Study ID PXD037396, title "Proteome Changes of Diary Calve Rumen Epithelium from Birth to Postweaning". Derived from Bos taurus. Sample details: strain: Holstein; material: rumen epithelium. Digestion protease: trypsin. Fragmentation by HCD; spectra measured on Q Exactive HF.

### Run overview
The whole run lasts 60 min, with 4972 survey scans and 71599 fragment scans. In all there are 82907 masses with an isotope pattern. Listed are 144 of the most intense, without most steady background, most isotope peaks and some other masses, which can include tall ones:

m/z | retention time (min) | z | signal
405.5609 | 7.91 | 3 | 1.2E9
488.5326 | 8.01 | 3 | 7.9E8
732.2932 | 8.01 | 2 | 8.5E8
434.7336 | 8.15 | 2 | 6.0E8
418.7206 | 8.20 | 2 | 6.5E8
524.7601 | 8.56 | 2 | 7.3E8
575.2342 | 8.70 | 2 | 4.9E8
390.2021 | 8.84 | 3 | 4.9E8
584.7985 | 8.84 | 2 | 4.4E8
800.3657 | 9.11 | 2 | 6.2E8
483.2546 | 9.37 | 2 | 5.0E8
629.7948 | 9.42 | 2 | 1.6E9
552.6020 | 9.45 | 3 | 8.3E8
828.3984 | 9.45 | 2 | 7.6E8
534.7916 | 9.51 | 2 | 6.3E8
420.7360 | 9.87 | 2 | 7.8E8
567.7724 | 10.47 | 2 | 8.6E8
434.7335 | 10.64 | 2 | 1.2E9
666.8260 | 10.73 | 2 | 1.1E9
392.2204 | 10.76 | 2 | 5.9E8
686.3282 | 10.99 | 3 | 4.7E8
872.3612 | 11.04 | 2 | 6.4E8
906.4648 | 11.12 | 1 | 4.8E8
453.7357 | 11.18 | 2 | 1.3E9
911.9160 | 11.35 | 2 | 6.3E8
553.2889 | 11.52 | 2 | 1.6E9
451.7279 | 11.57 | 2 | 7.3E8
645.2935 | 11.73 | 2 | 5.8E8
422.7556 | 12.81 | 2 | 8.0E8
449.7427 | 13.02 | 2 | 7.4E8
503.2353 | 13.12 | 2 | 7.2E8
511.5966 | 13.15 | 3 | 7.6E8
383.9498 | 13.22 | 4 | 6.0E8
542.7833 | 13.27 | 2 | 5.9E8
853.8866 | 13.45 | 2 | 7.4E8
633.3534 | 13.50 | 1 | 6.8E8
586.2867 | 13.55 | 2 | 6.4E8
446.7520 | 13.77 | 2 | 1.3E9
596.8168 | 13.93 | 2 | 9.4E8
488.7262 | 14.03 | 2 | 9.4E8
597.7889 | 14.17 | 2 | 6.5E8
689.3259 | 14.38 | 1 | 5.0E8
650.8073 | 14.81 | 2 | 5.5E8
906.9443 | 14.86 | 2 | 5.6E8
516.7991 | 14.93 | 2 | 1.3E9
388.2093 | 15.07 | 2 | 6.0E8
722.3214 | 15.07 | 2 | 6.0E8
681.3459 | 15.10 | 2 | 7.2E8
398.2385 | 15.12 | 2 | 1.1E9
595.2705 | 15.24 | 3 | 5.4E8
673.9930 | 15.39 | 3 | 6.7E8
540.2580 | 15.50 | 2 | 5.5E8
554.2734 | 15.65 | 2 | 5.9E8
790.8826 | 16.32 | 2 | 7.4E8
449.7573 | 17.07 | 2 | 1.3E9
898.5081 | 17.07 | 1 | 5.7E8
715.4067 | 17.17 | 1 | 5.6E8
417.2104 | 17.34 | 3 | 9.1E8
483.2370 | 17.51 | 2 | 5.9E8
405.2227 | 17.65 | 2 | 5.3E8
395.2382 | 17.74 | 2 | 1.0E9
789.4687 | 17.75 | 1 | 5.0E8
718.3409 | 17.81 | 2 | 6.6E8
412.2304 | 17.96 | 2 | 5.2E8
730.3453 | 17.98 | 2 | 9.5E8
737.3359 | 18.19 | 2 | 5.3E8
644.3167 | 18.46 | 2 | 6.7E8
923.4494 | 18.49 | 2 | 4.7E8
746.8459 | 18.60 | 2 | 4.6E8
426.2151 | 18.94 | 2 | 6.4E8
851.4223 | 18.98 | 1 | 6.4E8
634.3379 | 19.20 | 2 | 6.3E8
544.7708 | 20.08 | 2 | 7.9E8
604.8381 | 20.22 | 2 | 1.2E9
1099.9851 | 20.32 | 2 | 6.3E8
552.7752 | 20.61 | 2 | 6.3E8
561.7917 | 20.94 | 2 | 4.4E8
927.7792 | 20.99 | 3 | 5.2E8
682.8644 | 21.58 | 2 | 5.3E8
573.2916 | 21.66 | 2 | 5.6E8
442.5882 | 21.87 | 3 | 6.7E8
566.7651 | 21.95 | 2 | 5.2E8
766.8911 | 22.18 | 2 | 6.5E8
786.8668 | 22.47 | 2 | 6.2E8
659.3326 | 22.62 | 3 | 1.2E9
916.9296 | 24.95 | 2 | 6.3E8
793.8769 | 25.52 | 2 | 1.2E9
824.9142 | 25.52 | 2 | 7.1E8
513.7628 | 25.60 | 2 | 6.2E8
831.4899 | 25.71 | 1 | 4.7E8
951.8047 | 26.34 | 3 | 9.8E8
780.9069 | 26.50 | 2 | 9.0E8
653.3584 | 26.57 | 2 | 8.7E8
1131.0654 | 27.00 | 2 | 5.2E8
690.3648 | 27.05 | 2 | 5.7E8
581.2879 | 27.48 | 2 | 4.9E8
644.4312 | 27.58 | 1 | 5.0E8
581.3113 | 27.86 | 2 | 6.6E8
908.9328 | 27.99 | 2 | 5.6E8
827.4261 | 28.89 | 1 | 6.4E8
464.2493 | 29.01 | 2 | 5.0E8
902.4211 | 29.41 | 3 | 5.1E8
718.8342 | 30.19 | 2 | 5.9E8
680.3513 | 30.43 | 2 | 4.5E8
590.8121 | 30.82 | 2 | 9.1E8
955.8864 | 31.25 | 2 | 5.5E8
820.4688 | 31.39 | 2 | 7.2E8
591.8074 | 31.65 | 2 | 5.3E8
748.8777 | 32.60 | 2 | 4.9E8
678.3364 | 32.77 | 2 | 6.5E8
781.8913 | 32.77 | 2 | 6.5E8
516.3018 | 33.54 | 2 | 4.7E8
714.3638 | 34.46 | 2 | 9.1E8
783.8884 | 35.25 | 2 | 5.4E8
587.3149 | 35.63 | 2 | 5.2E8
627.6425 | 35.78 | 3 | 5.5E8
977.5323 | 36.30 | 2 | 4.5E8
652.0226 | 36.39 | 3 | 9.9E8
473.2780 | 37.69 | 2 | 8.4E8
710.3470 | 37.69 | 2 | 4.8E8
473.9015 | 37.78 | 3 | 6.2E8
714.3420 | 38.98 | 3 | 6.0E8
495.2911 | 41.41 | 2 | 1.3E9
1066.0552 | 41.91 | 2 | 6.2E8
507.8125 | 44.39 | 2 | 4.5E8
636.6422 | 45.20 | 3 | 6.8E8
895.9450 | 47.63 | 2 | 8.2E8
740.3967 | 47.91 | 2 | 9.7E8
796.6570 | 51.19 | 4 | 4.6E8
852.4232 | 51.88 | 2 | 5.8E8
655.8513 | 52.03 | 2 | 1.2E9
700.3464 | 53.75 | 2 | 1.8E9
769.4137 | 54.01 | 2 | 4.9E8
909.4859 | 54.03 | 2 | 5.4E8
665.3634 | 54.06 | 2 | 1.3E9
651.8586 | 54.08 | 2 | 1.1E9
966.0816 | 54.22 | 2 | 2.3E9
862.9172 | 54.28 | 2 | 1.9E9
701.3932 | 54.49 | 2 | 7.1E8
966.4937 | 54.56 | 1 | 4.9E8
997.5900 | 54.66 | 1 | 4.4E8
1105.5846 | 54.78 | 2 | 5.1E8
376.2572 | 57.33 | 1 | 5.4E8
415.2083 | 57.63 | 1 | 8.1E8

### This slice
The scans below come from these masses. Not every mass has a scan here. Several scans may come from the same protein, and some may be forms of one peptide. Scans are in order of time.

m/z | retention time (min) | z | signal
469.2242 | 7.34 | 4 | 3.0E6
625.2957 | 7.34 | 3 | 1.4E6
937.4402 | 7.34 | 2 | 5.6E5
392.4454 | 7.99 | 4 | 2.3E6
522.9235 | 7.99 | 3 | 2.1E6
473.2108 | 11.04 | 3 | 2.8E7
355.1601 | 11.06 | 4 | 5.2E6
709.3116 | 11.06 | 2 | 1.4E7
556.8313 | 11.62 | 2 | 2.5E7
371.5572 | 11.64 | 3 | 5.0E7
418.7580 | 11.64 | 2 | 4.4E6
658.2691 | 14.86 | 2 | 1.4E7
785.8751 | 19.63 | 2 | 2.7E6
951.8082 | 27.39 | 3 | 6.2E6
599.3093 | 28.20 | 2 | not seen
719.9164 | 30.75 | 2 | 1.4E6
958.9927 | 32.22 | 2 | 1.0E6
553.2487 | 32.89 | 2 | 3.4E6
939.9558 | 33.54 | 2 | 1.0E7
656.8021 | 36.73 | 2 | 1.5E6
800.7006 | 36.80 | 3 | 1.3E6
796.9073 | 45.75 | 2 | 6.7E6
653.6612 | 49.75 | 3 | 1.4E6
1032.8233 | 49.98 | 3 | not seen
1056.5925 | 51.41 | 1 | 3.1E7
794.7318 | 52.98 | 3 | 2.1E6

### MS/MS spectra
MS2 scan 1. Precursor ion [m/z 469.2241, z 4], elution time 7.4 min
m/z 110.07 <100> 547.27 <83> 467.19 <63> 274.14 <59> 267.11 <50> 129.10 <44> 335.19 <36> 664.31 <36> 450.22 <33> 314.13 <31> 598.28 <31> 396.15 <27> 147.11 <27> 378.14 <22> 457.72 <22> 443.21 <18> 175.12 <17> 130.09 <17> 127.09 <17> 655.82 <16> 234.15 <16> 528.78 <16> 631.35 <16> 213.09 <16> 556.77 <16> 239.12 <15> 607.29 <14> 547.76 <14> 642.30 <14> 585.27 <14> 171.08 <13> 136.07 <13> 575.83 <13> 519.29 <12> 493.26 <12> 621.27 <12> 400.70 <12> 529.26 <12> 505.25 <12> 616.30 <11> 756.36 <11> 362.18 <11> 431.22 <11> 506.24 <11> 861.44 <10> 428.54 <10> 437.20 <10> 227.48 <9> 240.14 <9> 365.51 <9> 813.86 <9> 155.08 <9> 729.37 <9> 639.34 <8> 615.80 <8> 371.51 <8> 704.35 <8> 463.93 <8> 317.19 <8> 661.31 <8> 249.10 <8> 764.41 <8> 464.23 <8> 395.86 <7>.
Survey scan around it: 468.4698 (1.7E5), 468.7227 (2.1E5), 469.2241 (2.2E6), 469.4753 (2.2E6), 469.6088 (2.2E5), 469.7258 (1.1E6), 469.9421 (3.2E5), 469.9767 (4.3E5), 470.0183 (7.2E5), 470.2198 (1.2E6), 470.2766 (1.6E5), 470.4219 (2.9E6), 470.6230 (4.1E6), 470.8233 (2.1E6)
Ion assignments: 110.07 imm(H), 127.09 internal PG-CO, 129.10 y1-H2O, 130.09 y1-NH3, 147.11 y1, 155.08 internal PG, 213.09 internal PN[+0.9840], 234.15 y2, 239.12 a2, 249.10 b2-H2O, 267.11 b2, 274.14 y5++, 314.13 internal PN[+0.9840]T, 317.19 y3-H2O, 335.19 y3, 371.51 b10+++, 378.14 b3-H2O, 396.15 b3, 443.21 b12+++, 450.22 y4, 457.72 b8++, 467.19 b4, 506.24 b9++, 529.26 y5-H2O, 547.27 y5, 547.76 b10-H2O++, 556.77 b10++, 598.28 b11-H2O++, 607.29 b11++, 621.27 b6, 655.82 y12++, 661.31 y6, 664.31 b12++, 704.35 y13++
Best match: HEEAPGHRPTTNPN[+0.9840]TSK
Certainty: high
From: Cysteine and glycine-rich protein 1 (CSRP1, Q3MHY1)

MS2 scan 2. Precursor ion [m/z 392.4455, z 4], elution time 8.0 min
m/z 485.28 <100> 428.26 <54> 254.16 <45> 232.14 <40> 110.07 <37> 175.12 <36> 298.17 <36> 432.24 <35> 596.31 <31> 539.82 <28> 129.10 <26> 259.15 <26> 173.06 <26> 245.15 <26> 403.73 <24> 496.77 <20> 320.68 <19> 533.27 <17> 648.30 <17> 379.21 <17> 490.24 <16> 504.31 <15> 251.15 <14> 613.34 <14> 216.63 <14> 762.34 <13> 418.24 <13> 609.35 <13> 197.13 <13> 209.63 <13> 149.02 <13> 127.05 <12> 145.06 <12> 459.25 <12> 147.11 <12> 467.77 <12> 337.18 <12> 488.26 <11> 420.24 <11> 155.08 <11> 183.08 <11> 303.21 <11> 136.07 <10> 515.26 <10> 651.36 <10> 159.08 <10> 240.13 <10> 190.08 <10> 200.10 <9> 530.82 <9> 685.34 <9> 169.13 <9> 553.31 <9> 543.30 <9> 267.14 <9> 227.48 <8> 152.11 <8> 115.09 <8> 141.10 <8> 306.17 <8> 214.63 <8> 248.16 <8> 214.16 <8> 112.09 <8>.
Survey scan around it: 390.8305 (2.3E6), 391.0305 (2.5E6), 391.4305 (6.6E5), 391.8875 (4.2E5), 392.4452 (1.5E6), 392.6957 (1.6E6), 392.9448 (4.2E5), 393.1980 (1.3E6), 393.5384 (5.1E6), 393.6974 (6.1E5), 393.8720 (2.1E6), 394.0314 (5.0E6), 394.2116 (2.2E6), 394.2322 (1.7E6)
Ion assignments: 110.07 imm(H), 112.09 imm(R-NH3), 129.10 y1-H2O, 147.11 y1, 152.11 y2++, 183.08 b2-NH3, 200.10 b2, 209.63 y3++, 267.14 y4++, 303.21 y2, 418.24 y3, 432.24 b4-H2O, 515.26 y4-H2O, 533.27 y4, 648.30 y5, 762.34 y6
Best match: AQLHQINNDDDRK
Certainty: high
From: Calcium-activated chloride channel regulator 2 (CLCA2, A0A3Q1LZW2)

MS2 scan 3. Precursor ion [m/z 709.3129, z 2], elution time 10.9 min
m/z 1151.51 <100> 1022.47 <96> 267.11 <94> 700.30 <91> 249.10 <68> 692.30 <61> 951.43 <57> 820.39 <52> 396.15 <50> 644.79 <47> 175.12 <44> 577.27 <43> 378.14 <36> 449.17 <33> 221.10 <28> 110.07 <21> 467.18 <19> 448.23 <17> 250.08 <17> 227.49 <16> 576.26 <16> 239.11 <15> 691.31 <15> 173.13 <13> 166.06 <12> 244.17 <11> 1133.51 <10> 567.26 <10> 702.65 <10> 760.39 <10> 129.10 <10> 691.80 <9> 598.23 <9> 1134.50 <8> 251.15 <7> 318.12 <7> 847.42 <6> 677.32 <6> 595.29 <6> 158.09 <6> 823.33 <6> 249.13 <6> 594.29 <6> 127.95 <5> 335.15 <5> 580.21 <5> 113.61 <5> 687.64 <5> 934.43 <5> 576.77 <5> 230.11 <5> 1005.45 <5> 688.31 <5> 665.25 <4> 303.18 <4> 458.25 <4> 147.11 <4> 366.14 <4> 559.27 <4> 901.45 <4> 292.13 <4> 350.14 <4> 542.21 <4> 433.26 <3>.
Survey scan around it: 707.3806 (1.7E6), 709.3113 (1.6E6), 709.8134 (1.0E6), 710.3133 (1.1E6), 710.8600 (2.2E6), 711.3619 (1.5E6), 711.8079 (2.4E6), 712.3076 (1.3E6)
Ion assignments: 110.07 imm(H), 158.09 y1-NH3, 175.12 y1, 239.11 a2, 249.10 b2-H2O, 267.11 b2, 318.12 y2-NH3, 335.15 y2, 378.14 b3-H2O, 396.15 b3, 448.23 y3, 449.17 b4-H2O, 467.18 b4, 559.27 y4-H2O, 567.26 y9-H2O++, 576.26 y9++, 577.27 y4, 580.21 b5-H2O, 598.23 b5, 644.79 y10++, 692.30 y5, 700.30 parent-H2O++, 820.39 y6, 823.33 b7-H2O, 951.43 y7, 1005.45 y8-NH3, 1022.47 y8, 1133.51 y9-H2O, 1134.50 y9-NH3, 1151.51 y9
Best match: EHEAMKDELC[+57.0215]R
Certainty: high
From: Microfibrillar-associated protein 5 (MFAP5, Q28022)

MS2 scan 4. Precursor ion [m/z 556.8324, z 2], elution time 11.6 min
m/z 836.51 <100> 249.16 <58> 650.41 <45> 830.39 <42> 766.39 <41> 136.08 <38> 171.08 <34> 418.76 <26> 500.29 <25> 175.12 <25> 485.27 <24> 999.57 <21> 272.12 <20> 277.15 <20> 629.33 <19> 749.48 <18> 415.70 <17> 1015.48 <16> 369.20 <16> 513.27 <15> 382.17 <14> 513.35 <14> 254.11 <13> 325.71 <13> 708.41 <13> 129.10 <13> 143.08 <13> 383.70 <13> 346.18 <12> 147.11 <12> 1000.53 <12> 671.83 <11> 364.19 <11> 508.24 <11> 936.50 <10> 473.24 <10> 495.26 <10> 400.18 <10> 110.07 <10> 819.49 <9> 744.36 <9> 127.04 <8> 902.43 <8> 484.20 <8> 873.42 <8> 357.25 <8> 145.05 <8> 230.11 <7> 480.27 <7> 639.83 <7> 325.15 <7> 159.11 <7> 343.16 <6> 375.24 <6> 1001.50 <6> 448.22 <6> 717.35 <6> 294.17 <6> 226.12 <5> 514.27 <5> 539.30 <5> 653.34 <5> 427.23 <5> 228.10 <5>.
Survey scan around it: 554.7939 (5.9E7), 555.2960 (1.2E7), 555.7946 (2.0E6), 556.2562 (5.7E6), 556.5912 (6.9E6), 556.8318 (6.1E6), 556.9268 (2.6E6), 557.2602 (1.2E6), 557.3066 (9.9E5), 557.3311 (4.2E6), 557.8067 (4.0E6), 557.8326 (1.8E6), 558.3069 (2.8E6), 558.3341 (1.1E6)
Ion assignments: 110.07 imm(H), 129.10 y1-H2O, 136.08 imm(Y), 147.11 y1, 249.16 a2, 277.15 b2, 294.17 internal HR, 325.71 y5++, 346.18 b3-H2O, 357.25 y3, 364.19 b3, 375.24 y6++, 418.76 y7++, 480.27 internal SVHR, 500.29 y8++, 513.35 y4, 650.41 y5, 749.48 y6, 819.49 y7-NH3, 836.51 y7, 999.57 y8
Best match: LYSVHRPIK
Certainty: high
From: Microfibrillar-associated protein 5 (MFAP5, Q28022)

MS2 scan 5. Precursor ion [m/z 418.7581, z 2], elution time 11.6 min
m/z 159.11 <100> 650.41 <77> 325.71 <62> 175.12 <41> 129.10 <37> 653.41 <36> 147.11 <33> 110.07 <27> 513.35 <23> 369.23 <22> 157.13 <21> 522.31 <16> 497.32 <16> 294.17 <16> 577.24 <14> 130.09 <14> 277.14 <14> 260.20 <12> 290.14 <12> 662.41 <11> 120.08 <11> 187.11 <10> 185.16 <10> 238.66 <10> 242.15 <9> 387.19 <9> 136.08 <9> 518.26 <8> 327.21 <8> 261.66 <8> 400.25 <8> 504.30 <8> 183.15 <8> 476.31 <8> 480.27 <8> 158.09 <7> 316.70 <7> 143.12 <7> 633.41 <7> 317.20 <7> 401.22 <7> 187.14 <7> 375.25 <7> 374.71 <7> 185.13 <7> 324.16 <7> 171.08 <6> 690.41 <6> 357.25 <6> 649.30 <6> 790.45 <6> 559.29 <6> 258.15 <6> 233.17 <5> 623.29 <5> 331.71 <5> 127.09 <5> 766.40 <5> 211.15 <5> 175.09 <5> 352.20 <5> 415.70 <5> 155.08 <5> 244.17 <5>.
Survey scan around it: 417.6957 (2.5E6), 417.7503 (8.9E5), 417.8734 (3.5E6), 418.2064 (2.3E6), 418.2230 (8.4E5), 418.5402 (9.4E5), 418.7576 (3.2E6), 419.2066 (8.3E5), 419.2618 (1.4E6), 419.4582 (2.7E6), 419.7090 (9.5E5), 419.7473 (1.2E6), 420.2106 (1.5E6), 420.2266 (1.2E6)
Against scan 4, this peptide measures about 276.15 Da lighter. The two peak together, so the shorter may have broken off the longer in the ion source. The peaks in common include scan 4's y1, y3, y4, y5 and y5++.
Ion assignments: 110.07 imm(H), 129.10 y1-H2O, 130.09 y1-NH3, 147.11 y1, 159.11 a2, 183.15 internal PI-CO, 187.11 b2, 211.15 internal PI, 260.20 y2, 294.17 internal HR, 317.20 y5-NH3++, 324.16 b3, 325.71 y5++, 357.25 y3, 480.27 b4, 504.30 internal HRPI, 513.35 y4, 650.41 y5, 662.41 a6, 690.41 b6
Best match: SVHRPIK
Certainty: high
From: Microfibrillar-associated protein 5 (MFAP5, Q28022)

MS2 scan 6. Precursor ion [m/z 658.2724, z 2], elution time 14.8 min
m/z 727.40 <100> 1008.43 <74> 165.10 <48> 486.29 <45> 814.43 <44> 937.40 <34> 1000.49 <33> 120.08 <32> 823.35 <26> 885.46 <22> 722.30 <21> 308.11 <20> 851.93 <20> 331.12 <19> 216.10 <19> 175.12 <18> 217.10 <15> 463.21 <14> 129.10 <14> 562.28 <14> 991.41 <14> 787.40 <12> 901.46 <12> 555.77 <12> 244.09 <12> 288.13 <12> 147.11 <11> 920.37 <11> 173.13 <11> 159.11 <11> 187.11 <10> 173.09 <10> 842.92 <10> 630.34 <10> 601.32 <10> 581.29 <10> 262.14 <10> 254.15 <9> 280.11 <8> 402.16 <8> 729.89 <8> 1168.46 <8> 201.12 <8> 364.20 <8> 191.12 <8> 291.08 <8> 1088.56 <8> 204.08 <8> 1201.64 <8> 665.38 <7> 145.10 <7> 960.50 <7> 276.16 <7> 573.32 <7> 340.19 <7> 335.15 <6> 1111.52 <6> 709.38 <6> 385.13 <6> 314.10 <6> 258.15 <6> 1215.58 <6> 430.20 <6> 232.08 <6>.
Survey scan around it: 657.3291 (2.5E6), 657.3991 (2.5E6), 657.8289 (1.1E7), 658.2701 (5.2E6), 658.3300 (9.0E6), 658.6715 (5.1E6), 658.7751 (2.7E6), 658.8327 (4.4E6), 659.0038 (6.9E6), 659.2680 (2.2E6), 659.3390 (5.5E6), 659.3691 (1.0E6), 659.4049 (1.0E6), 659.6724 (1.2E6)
Ion assignments: 120.08 imm(F), 175.12 y1, 280.11 a2, 308.11 b2, 335.15 y2, 463.21 y3, 562.28 y4, 722.30 y5, 823.35 y6, 920.37 y7-NH3, 937.40 y7, 991.41 y8-NH3, 1008.43 y8, 1168.46 y9
Best match: FC[+57.0215]ANTC[+57.0215]VQC[+57.0215]R
Certainty: high
From: Four and a half LIM domains protein 1 (FHL1, A0AAA9S5Q9)

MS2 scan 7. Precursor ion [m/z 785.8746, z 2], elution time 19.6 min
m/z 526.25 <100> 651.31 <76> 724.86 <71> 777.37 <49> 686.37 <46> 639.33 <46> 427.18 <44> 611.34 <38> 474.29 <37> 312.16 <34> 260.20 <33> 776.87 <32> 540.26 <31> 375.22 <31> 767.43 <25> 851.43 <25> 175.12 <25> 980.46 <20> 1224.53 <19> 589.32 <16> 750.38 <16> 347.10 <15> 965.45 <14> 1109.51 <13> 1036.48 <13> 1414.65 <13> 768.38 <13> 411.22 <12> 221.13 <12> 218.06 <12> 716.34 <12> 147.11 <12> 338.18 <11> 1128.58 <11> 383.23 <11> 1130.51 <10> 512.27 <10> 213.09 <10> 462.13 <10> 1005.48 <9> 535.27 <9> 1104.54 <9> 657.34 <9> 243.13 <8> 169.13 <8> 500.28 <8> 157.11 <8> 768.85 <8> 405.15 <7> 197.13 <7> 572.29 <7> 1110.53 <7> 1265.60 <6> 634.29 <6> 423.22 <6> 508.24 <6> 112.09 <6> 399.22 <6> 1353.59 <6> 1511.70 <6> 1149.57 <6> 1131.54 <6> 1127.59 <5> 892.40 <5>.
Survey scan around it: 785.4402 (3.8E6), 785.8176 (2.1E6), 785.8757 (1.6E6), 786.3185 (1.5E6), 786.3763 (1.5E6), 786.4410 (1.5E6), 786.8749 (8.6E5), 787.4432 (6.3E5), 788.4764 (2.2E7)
Ion assignments: 112.09 imm(R-NH3), 157.11 y1-H2O, 175.12 y1, 405.15 y3-NH3, 535.27 y4, 776.87 parent-H2O++, 777.37 parent-NH3++, 892.40 y7, 1005.48 y8, 1036.48 b8, 1104.54 y9, 1149.57 b9, 1414.65 y11
Best match: RM[+15.9949]YVINNEIC[+57.0215]SR
Certainty: fairly high
From: Microfibrillar-associated protein 5 (MFAP5, Q28022)
Probable co-eluting peptide: C[+57.0215]GEDEETVPSEYR, 2+, precursor 785.82. Ions: 218.06 b2, 338.18 y2, 347.10 b3, 462.13 b4, 651.31 y5, 750.38 y6, 851.43 y7, 980.46 y8, 1109.51 y9, 1224.53 y10

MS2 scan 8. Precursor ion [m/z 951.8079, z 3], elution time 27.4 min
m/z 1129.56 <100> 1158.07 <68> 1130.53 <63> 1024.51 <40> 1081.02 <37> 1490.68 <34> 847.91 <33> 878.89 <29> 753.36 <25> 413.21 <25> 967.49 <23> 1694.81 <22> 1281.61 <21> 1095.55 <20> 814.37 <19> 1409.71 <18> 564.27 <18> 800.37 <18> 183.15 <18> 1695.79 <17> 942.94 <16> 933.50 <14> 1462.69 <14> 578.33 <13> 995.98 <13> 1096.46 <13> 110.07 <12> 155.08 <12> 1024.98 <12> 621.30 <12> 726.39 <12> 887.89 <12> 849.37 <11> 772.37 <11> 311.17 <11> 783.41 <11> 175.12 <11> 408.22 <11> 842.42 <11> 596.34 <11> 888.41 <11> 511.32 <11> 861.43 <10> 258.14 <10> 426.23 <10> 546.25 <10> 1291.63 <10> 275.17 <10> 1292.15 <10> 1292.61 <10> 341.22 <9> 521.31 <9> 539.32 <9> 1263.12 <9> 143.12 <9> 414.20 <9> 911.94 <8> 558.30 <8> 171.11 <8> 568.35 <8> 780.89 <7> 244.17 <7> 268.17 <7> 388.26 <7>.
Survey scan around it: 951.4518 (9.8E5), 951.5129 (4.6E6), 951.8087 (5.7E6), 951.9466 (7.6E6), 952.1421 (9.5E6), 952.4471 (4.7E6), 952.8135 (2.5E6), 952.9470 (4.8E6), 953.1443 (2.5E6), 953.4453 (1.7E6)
Ion assignments: nothing assigned
Best match: not identified

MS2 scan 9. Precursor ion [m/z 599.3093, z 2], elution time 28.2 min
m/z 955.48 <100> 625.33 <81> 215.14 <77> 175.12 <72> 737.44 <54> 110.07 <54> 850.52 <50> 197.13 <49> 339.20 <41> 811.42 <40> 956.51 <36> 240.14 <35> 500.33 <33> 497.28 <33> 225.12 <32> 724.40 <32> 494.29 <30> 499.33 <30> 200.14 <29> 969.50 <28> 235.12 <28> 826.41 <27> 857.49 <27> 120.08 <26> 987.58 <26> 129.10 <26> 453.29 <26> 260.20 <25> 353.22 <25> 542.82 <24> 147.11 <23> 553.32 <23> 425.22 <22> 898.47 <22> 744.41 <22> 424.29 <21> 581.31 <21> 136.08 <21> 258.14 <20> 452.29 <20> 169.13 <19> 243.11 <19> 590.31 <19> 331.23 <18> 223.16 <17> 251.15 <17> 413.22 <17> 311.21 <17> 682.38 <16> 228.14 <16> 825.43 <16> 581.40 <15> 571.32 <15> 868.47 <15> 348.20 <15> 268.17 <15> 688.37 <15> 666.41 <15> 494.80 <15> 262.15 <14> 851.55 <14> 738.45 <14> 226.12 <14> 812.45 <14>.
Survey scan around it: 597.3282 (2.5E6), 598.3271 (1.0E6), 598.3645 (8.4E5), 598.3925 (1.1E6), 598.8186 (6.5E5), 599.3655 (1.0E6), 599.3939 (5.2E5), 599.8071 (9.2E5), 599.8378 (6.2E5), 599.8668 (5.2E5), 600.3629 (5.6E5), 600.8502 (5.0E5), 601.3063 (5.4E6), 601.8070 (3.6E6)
Ion assignments: 136.08 imm(Y), 175.12 y1, 215.14 a2, 225.12 b2-H2O, 240.14 internal LGS-H2O, 258.14 internal LGS, 262.15 y2, 425.22 y3, 590.31 parent-H2O++, 625.33 y5, 724.40 y6, 811.42 y7, 898.47 y8, 955.48 y9
Best match: ELGSSVSLYSR
Certainty: high
From: Heat shock protein 75 kDa, mitochondrial (TRAP1, Q2TBI4)

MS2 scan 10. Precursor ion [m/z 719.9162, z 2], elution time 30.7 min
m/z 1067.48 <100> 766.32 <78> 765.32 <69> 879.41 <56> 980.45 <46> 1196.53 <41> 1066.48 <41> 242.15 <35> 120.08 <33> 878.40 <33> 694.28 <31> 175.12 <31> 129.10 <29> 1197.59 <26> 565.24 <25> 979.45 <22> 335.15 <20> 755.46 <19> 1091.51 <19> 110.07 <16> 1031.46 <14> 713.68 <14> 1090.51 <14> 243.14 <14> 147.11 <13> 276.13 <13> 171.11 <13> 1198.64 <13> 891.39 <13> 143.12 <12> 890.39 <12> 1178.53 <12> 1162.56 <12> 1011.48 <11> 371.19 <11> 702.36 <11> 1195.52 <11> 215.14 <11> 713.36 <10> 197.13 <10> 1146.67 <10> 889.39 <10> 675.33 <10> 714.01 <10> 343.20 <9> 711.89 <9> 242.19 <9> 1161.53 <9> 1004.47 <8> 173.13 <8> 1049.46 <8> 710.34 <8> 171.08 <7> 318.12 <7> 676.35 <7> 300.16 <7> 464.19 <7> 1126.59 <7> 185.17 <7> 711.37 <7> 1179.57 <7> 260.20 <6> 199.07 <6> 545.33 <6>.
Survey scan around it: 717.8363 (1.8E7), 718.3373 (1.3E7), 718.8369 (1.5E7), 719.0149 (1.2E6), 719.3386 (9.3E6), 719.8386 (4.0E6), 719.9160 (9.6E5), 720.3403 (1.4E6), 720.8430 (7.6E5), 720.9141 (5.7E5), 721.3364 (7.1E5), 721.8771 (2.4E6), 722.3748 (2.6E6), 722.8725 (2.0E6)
Ion assignments: 129.10 y1-H2O, 147.11 y1, 242.19 b2, 260.20 y2, 545.33 y5, 755.46 y7, 1126.59 y10
Best match: LKAENQPIGDILK
Certainty: medium
From: Leucine-rich PPR motif-containing protein, mitochondrial (LRPPRC, A0AAA9SR44), if the peptide is right
Probable co-eluting peptide: AGLESTLAETEC[+57.0215]R, 2+, precursor 718.84. Ions: 175.12 y1, 242.15 b3, 335.15 y2, 371.19 b4, 464.19 y3, 565.24 y4, 694.28 y5, 765.32 y6, 878.40 y7, 979.45 y8, 1066.48 y9, 1195.52 y10

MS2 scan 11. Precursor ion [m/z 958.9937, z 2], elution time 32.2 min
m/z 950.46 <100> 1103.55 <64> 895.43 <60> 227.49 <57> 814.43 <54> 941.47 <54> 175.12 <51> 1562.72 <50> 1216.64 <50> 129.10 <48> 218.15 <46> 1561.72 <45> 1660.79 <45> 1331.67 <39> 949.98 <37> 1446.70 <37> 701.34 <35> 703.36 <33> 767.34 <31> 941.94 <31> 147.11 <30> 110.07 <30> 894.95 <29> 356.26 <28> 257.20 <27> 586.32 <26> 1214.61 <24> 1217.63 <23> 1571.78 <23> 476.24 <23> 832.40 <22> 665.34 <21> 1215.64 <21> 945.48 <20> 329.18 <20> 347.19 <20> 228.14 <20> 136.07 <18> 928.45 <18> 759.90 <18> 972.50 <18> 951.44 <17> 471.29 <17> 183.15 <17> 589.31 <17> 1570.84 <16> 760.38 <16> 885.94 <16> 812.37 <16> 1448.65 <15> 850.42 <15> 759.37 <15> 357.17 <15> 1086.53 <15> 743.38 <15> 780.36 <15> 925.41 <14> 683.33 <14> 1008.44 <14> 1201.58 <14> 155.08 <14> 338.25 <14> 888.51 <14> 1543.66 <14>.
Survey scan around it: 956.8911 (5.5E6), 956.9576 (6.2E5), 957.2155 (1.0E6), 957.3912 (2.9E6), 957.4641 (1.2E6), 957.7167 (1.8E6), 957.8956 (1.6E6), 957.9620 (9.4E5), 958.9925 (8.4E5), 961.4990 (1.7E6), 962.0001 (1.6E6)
Ion assignments: 129.10 y1-H2O, 147.11 y1, 218.15 y2, 257.20 b2, 329.18 y3-H2O, 338.25 b3-H2O, 347.19 y3, 356.26 b3, 471.29 b4, 476.24 y4, 586.32 b5, 589.31 y5, 683.33 b6-H2O, 701.34 b6, 703.36 y6, 814.43 b7, 832.40 y7, 850.42 b15++, 885.94 b16++, 894.95 y16++, 928.45 y8-NH3, 945.48 y8, 949.98 parent-H2O++, 972.50 b9, 1086.53 y10-NH3, 1103.55 y10, 1214.61 b11, 1216.64 y11, 1331.67 y12, 1446.70 y13, 1561.72 y14, 1562.72 y14 M+1, 1660.79 y15
Best match: KKVDDDLGTIENLEEAK
Certainty: high
From: Myosin-10 (MYH10, Q27991)

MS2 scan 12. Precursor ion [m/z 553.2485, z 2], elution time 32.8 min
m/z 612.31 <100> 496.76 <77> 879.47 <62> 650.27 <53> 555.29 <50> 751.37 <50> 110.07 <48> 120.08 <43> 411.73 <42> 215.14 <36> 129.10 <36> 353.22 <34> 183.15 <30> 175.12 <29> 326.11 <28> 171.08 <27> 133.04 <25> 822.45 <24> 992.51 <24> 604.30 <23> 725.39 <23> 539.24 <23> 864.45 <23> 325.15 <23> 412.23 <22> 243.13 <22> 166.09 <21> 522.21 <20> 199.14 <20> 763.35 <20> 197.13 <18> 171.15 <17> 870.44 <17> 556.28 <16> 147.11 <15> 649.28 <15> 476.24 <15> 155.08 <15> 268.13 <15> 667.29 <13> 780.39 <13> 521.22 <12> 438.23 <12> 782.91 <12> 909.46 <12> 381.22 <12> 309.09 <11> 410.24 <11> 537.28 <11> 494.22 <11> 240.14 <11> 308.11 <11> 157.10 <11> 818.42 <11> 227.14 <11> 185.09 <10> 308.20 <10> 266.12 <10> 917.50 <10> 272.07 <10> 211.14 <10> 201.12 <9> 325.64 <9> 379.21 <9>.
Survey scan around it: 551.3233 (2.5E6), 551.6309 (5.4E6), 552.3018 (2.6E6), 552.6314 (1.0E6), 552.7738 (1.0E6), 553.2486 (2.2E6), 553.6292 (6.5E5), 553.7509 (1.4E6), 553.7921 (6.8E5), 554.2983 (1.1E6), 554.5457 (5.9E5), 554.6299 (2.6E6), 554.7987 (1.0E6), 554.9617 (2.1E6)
Ion assignments: 110.07 imm(H), 120.08 imm(F), 133.04 imm(C(cam)), 166.09 y1, 272.07 b2-NH3, 308.11 y2-H2O, 325.15 b5-H2O++, 325.64 b5-NH3++, 326.11 y2, 379.21 internal LHQ, 521.22 b4-H2O, 522.21 b4-NH3, 539.24 b4, 649.28 b5-H2O, 650.27 b5-NH3, 667.29 b5, 763.35 b6-NH3, 780.39 b6
Best match: QC[+57.0215]LHQIC[+57.0215]F
Certainty: fairly high
From: Microfibrillar-associated protein 5 (MFAP5, Q28022)

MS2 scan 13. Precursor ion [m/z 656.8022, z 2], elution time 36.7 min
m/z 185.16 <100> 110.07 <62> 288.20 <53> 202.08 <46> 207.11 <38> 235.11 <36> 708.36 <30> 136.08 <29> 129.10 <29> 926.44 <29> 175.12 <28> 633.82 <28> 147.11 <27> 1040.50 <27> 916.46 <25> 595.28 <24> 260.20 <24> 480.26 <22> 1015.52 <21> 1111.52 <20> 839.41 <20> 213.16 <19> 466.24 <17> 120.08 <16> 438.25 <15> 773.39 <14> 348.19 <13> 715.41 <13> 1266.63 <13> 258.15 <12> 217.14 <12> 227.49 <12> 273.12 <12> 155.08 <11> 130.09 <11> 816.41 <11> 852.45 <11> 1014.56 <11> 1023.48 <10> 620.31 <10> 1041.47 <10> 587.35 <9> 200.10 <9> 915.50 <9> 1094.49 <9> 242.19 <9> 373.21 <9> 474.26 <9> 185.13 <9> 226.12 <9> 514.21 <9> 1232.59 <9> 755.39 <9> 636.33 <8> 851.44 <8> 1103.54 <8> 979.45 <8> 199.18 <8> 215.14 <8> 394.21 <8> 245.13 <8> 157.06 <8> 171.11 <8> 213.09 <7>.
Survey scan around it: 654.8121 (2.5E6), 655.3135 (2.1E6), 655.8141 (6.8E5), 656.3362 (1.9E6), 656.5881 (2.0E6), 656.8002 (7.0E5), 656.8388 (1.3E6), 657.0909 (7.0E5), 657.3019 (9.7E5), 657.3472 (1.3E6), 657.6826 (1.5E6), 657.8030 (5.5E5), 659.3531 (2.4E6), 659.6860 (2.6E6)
Ion assignments: 120.08 imm(F), 175.12 y1, 202.08 b2, 273.12 b3, 480.26 y4, 595.28 y5, 708.36 y6, 839.41 y7, 926.44 y8, 1094.49 y10-NH3, 1111.52 y10
Best match: SNANSMIDAFSR
Certainty: high
From: Calcium-activated chloride channel regulator 2 (CLCA2, A0A3Q1LZW2)
Probable co-eluting peptide: LVSGIAHPGPAAGVYETTQHFNDIK, 4+, precursor 656.34. Ions: 147.11 y1, 213.16 b2, 260.20 y2, 636.33 y5, 773.39 y6, 1103.54 y9, 1232.59 y10

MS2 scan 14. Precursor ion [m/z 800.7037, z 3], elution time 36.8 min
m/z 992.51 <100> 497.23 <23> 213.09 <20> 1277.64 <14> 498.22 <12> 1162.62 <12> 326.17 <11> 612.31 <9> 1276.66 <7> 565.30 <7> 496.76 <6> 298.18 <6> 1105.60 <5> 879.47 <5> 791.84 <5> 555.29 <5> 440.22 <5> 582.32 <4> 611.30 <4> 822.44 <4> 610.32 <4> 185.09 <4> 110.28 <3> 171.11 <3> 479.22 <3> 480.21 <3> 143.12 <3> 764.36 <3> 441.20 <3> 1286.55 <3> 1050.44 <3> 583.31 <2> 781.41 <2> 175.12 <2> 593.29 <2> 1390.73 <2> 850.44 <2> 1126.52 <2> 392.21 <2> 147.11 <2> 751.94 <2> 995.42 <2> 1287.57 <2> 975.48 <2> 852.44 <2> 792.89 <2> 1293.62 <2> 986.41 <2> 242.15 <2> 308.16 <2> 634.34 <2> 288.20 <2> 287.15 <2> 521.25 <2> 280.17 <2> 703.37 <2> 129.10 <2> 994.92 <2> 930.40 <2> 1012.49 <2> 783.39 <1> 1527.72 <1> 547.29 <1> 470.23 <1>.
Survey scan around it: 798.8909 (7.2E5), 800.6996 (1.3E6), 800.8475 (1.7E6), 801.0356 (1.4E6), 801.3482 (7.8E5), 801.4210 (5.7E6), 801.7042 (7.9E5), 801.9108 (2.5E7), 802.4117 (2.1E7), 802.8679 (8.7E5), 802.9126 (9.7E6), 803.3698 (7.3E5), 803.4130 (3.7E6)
Ion assignments: 143.12 a2, 171.11 b2, 175.12 y1, 288.20 y2, 703.37 y6, 764.36 y13++, 850.44 y7, 930.40 y16++, 986.41 y17-NH3++, 994.92 y17++, 995.42 y17++ M+1, 1050.44 y18-NH3++, 1527.72 y13
Best match: AVLQEN[+0.9840]GC[+57.0215]PHDDNVFSQAELR
Certainty: fairly high
From: Leucine-rich PPR motif-containing protein, mitochondrial (LRPPRC, A0AAA9SR44)

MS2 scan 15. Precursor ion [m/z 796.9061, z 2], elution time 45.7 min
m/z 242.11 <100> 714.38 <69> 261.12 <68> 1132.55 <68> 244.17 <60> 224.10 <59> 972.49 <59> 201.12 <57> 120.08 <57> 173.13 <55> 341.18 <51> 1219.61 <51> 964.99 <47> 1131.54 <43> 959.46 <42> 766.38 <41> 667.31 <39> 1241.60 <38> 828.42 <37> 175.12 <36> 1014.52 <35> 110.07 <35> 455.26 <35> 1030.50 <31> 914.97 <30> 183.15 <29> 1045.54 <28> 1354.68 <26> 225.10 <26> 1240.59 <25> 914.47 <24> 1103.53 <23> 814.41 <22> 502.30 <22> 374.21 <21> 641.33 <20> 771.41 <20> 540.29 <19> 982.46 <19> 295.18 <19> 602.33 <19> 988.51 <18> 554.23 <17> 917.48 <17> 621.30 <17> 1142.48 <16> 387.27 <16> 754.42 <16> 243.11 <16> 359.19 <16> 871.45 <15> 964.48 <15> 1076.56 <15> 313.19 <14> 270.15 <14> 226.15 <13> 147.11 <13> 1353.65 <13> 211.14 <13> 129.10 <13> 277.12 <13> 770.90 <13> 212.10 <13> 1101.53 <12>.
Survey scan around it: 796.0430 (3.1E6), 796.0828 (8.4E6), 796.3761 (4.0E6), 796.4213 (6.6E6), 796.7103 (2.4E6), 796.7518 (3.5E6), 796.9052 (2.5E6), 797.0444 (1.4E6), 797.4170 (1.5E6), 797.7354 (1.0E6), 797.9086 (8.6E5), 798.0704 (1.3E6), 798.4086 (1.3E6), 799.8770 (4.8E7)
Ion assignments: 110.07 imm(H), 120.08 imm(F), 129.10 y1-H2O, 147.11 y1, 243.11 b2-H2O, 261.12 b2, 374.21 b3, 540.29 y4, 641.33 y5, 754.42 y6, 917.48 y7, 988.51 y8, 1045.54 y9, 1132.55 y10, 1219.61 y11
Best match: [+42.0106]-AFLSSGAYLTHQQK
Certainty: high
From: NADH dehydrogenase [ubiquinone] 1 beta subcomplex subunit 9 (NDUFB9, Q02369)

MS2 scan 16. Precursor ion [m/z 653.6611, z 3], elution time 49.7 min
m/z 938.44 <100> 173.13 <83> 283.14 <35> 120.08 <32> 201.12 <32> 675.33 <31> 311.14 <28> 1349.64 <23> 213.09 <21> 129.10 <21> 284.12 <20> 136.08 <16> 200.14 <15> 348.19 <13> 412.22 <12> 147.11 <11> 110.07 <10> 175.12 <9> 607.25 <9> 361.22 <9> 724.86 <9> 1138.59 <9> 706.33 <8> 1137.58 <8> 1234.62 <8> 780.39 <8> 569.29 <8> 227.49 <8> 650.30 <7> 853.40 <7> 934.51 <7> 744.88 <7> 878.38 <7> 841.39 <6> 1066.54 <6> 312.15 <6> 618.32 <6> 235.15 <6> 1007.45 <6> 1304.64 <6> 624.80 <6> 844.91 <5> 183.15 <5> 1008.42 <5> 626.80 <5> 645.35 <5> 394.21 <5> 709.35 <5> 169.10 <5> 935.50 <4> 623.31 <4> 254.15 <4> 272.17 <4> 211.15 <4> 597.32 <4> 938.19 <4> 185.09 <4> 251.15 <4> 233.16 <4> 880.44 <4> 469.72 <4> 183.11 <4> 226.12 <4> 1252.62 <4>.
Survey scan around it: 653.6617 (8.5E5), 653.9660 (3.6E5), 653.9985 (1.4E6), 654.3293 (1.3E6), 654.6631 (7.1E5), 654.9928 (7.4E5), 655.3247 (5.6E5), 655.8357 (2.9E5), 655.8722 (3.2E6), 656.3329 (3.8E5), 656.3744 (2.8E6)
Ion assignments: 120.08 imm(F), 136.08 imm(Y), 173.13 a2, 175.12 y1, 183.11 b2-H2O, 185.09 internal PS, 200.14 internal AK, 201.12 b2, 213.09 internal PD, 283.14 internal FY-CO, 284.12 internal PDA, 311.14 internal FY, 348.19 b3, 361.22 y3, 412.22 internal PDAK, 469.72 y8++, 569.29 y10++, 623.31 y5, 626.80 y11++, 675.33 y12++, 724.86 y13++, 841.39 y7, 938.44 y8, 1066.54 y9, 1137.58 y10, 1138.59 y10 M+1, 1252.62 y11, 1349.64 y12
Best match: SIFYVPDAKPSMFDVSR
Certainty: high
From: Heat shock protein 75 kDa, mitochondrial (TRAP1, Q2TBI4)

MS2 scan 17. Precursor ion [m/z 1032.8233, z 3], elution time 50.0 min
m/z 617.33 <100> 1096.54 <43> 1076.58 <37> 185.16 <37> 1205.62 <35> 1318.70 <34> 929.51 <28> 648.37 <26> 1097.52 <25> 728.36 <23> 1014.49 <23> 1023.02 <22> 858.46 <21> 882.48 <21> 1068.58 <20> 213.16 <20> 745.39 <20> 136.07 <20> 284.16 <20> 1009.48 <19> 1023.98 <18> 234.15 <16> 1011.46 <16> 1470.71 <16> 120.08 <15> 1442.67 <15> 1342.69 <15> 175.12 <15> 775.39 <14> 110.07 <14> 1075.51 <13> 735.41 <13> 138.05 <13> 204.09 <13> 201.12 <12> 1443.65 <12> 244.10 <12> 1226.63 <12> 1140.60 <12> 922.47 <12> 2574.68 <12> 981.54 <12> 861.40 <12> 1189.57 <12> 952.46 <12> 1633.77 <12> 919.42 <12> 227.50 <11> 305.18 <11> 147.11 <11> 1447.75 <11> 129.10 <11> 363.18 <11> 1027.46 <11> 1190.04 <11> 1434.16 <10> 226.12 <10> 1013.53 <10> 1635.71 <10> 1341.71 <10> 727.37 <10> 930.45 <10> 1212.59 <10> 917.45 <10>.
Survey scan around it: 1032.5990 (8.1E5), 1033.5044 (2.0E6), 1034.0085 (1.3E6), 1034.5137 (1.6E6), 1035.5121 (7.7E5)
Ion assignments: 120.08 imm(F), 136.07 imm(Y), 147.11 y1, 185.16 a2, 213.16 b2, 226.12 internal PAG, 234.15 y2, 363.18 y3, 775.39 y7, 922.47 y8, 930.45 b8-NH3, 1009.48 y9, 1075.51 y20++, 1096.54 y10, 1097.52 b10-H2O, 1189.57 y22++, 1434.16 y26-NH3++, 1442.67 y26++
Best match: VITNQYNNPAGLYSSENISSFNNALESK + a sodium ion in place of a proton (+21.982 Da) (site open)
Certainty: low
From: PDZ and LIM domain protein 1 (PDLIM1, Q5E9E1), if the peptide is right

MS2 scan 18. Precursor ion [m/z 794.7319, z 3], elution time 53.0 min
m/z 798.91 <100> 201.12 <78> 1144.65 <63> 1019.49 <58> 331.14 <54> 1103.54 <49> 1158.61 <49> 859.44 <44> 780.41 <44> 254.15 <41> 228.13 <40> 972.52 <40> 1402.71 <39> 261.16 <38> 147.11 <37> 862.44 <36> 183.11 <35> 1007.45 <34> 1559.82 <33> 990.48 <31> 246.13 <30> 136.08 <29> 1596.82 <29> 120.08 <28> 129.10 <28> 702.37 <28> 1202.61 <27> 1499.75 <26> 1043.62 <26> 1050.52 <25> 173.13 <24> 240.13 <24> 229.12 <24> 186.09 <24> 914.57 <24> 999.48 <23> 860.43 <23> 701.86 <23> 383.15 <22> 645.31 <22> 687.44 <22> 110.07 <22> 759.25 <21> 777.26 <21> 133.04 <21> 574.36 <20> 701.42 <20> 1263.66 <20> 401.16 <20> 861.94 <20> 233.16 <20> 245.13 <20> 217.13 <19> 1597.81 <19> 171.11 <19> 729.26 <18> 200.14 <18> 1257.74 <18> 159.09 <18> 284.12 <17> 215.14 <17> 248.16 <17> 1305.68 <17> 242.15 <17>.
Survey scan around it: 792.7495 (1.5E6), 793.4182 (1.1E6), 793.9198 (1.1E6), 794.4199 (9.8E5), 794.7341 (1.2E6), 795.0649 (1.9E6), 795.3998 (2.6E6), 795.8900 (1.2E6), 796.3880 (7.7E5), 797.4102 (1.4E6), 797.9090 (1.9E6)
Ion assignments: 110.07 imm(H), 120.08 imm(F), 129.10 y1-H2O, 147.11 y1, 254.15 b3-H2O, 401.16 internal PSDT, 701.86 y12++, 798.91 y14++, 990.48 y18-NH3++, 999.48 y8-NH3, 1103.54 y9, 1202.61 y10, 1402.71 y12, 1499.75 y13, 1596.82 y14
Best match: ASLNPSDTPPSIVSEDFLHDLK
Certainty: fairly high
From: Alkylglycerone-phosphate synthase (AGPS, A0A3Q1NBU3)
Probable co-eluting peptide: VAC[+57.0215]ITEQVLTLVNK, 2+, precursor 794.45. Ions: 171.11 b2, 261.16 y2, 331.14 b3, 574.36 y5, 687.44 y6, 1144.65 y10, 1257.74 y11

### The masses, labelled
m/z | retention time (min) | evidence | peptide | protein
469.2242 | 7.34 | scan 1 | HEEAPGHRPTTNPN[+0.9840]TSK | CSRP1
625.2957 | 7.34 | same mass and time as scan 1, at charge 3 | HEEAPGHRPTTNPN[+0.9840]TSK | CSRP1
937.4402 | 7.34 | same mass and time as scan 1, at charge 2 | HEEAPGHRPTTNPN[+0.9840]TSK | CSRP1
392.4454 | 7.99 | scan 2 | AQLHQINNDDDRK | CLCA2
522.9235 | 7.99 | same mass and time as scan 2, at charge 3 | AQLHQINNDDDRK | CLCA2
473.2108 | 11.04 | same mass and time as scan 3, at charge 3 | EHEAMKDELC[+57.0215]R | MFAP5
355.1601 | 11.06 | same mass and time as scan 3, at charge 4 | EHEAMKDELC[+57.0215]R | MFAP5
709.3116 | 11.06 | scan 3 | EHEAMKDELC[+57.0215]R | MFAP5
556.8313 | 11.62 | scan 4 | LYSVHRPIK | MFAP5
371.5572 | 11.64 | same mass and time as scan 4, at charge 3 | LYSVHRPIK | MFAP5
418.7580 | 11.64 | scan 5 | SVHRPIK | MFAP5
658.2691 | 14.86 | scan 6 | FC[+57.0215]ANTC[+57.0215]VQC[+57.0215]R | FHL1
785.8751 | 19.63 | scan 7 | RM[+15.9949]YVINNEIC[+57.0215]SR | MFAP5
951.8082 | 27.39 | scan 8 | unknown | -
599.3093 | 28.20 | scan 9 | ELGSSVSLYSR | TRAP1
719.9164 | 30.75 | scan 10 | LKAENQPIGDILK (uncertain) | LRPPRC, if the peptide is right
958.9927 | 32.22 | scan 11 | KKVDDDLGTIENLEEAK | MYH10
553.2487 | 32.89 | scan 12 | QC[+57.0215]LHQIC[+57.0215]F | MFAP5
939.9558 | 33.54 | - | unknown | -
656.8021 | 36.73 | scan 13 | SNANSMIDAFSR | CLCA2
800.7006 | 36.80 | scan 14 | AVLQEN[+0.9840]GC[+57.0215]PHDDNVFSQAELR | LRPPRC
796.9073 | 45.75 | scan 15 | [+42.0106]-AFLSSGAYLTHQQK | NDUFB9
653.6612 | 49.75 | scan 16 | SIFYVPDAKPSMFDVSR | TRAP1
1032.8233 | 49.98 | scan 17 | VITNQYNNPAGLYSSENISSFNNALESK, carrying a sodium ion in place of a proton (+21.982 Da) at an undetermined site (only a guess) | PDLIM1, if the peptide is right
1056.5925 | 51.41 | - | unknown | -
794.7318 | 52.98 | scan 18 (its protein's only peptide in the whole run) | ASLNPSDTPPSIVSEDFLHDLK | AGPS (rests on one peptide)

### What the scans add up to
- Scans 2 and 13: 2 peptides of Calcium-activated chloride channel regulator 2 (CLCA2, A0A3Q1LZW2). These scans cover residues 441-453 and 550-561 of its 1022 residues.
- Scans 3, 4, 5, 7 and 12: 5 peptides of Microfibrillar-associated protein 5 (MFAP5, Q28022). These scans cover residues 91-107, 112-123 and 128-138 of its 170 residues.
- Scans 9 and 16: 2 peptides of Heat shock protein 75 kDa, mitochondrial (TRAP1, Q2TBI4). These scans cover residues 340-367 of its 703 residues.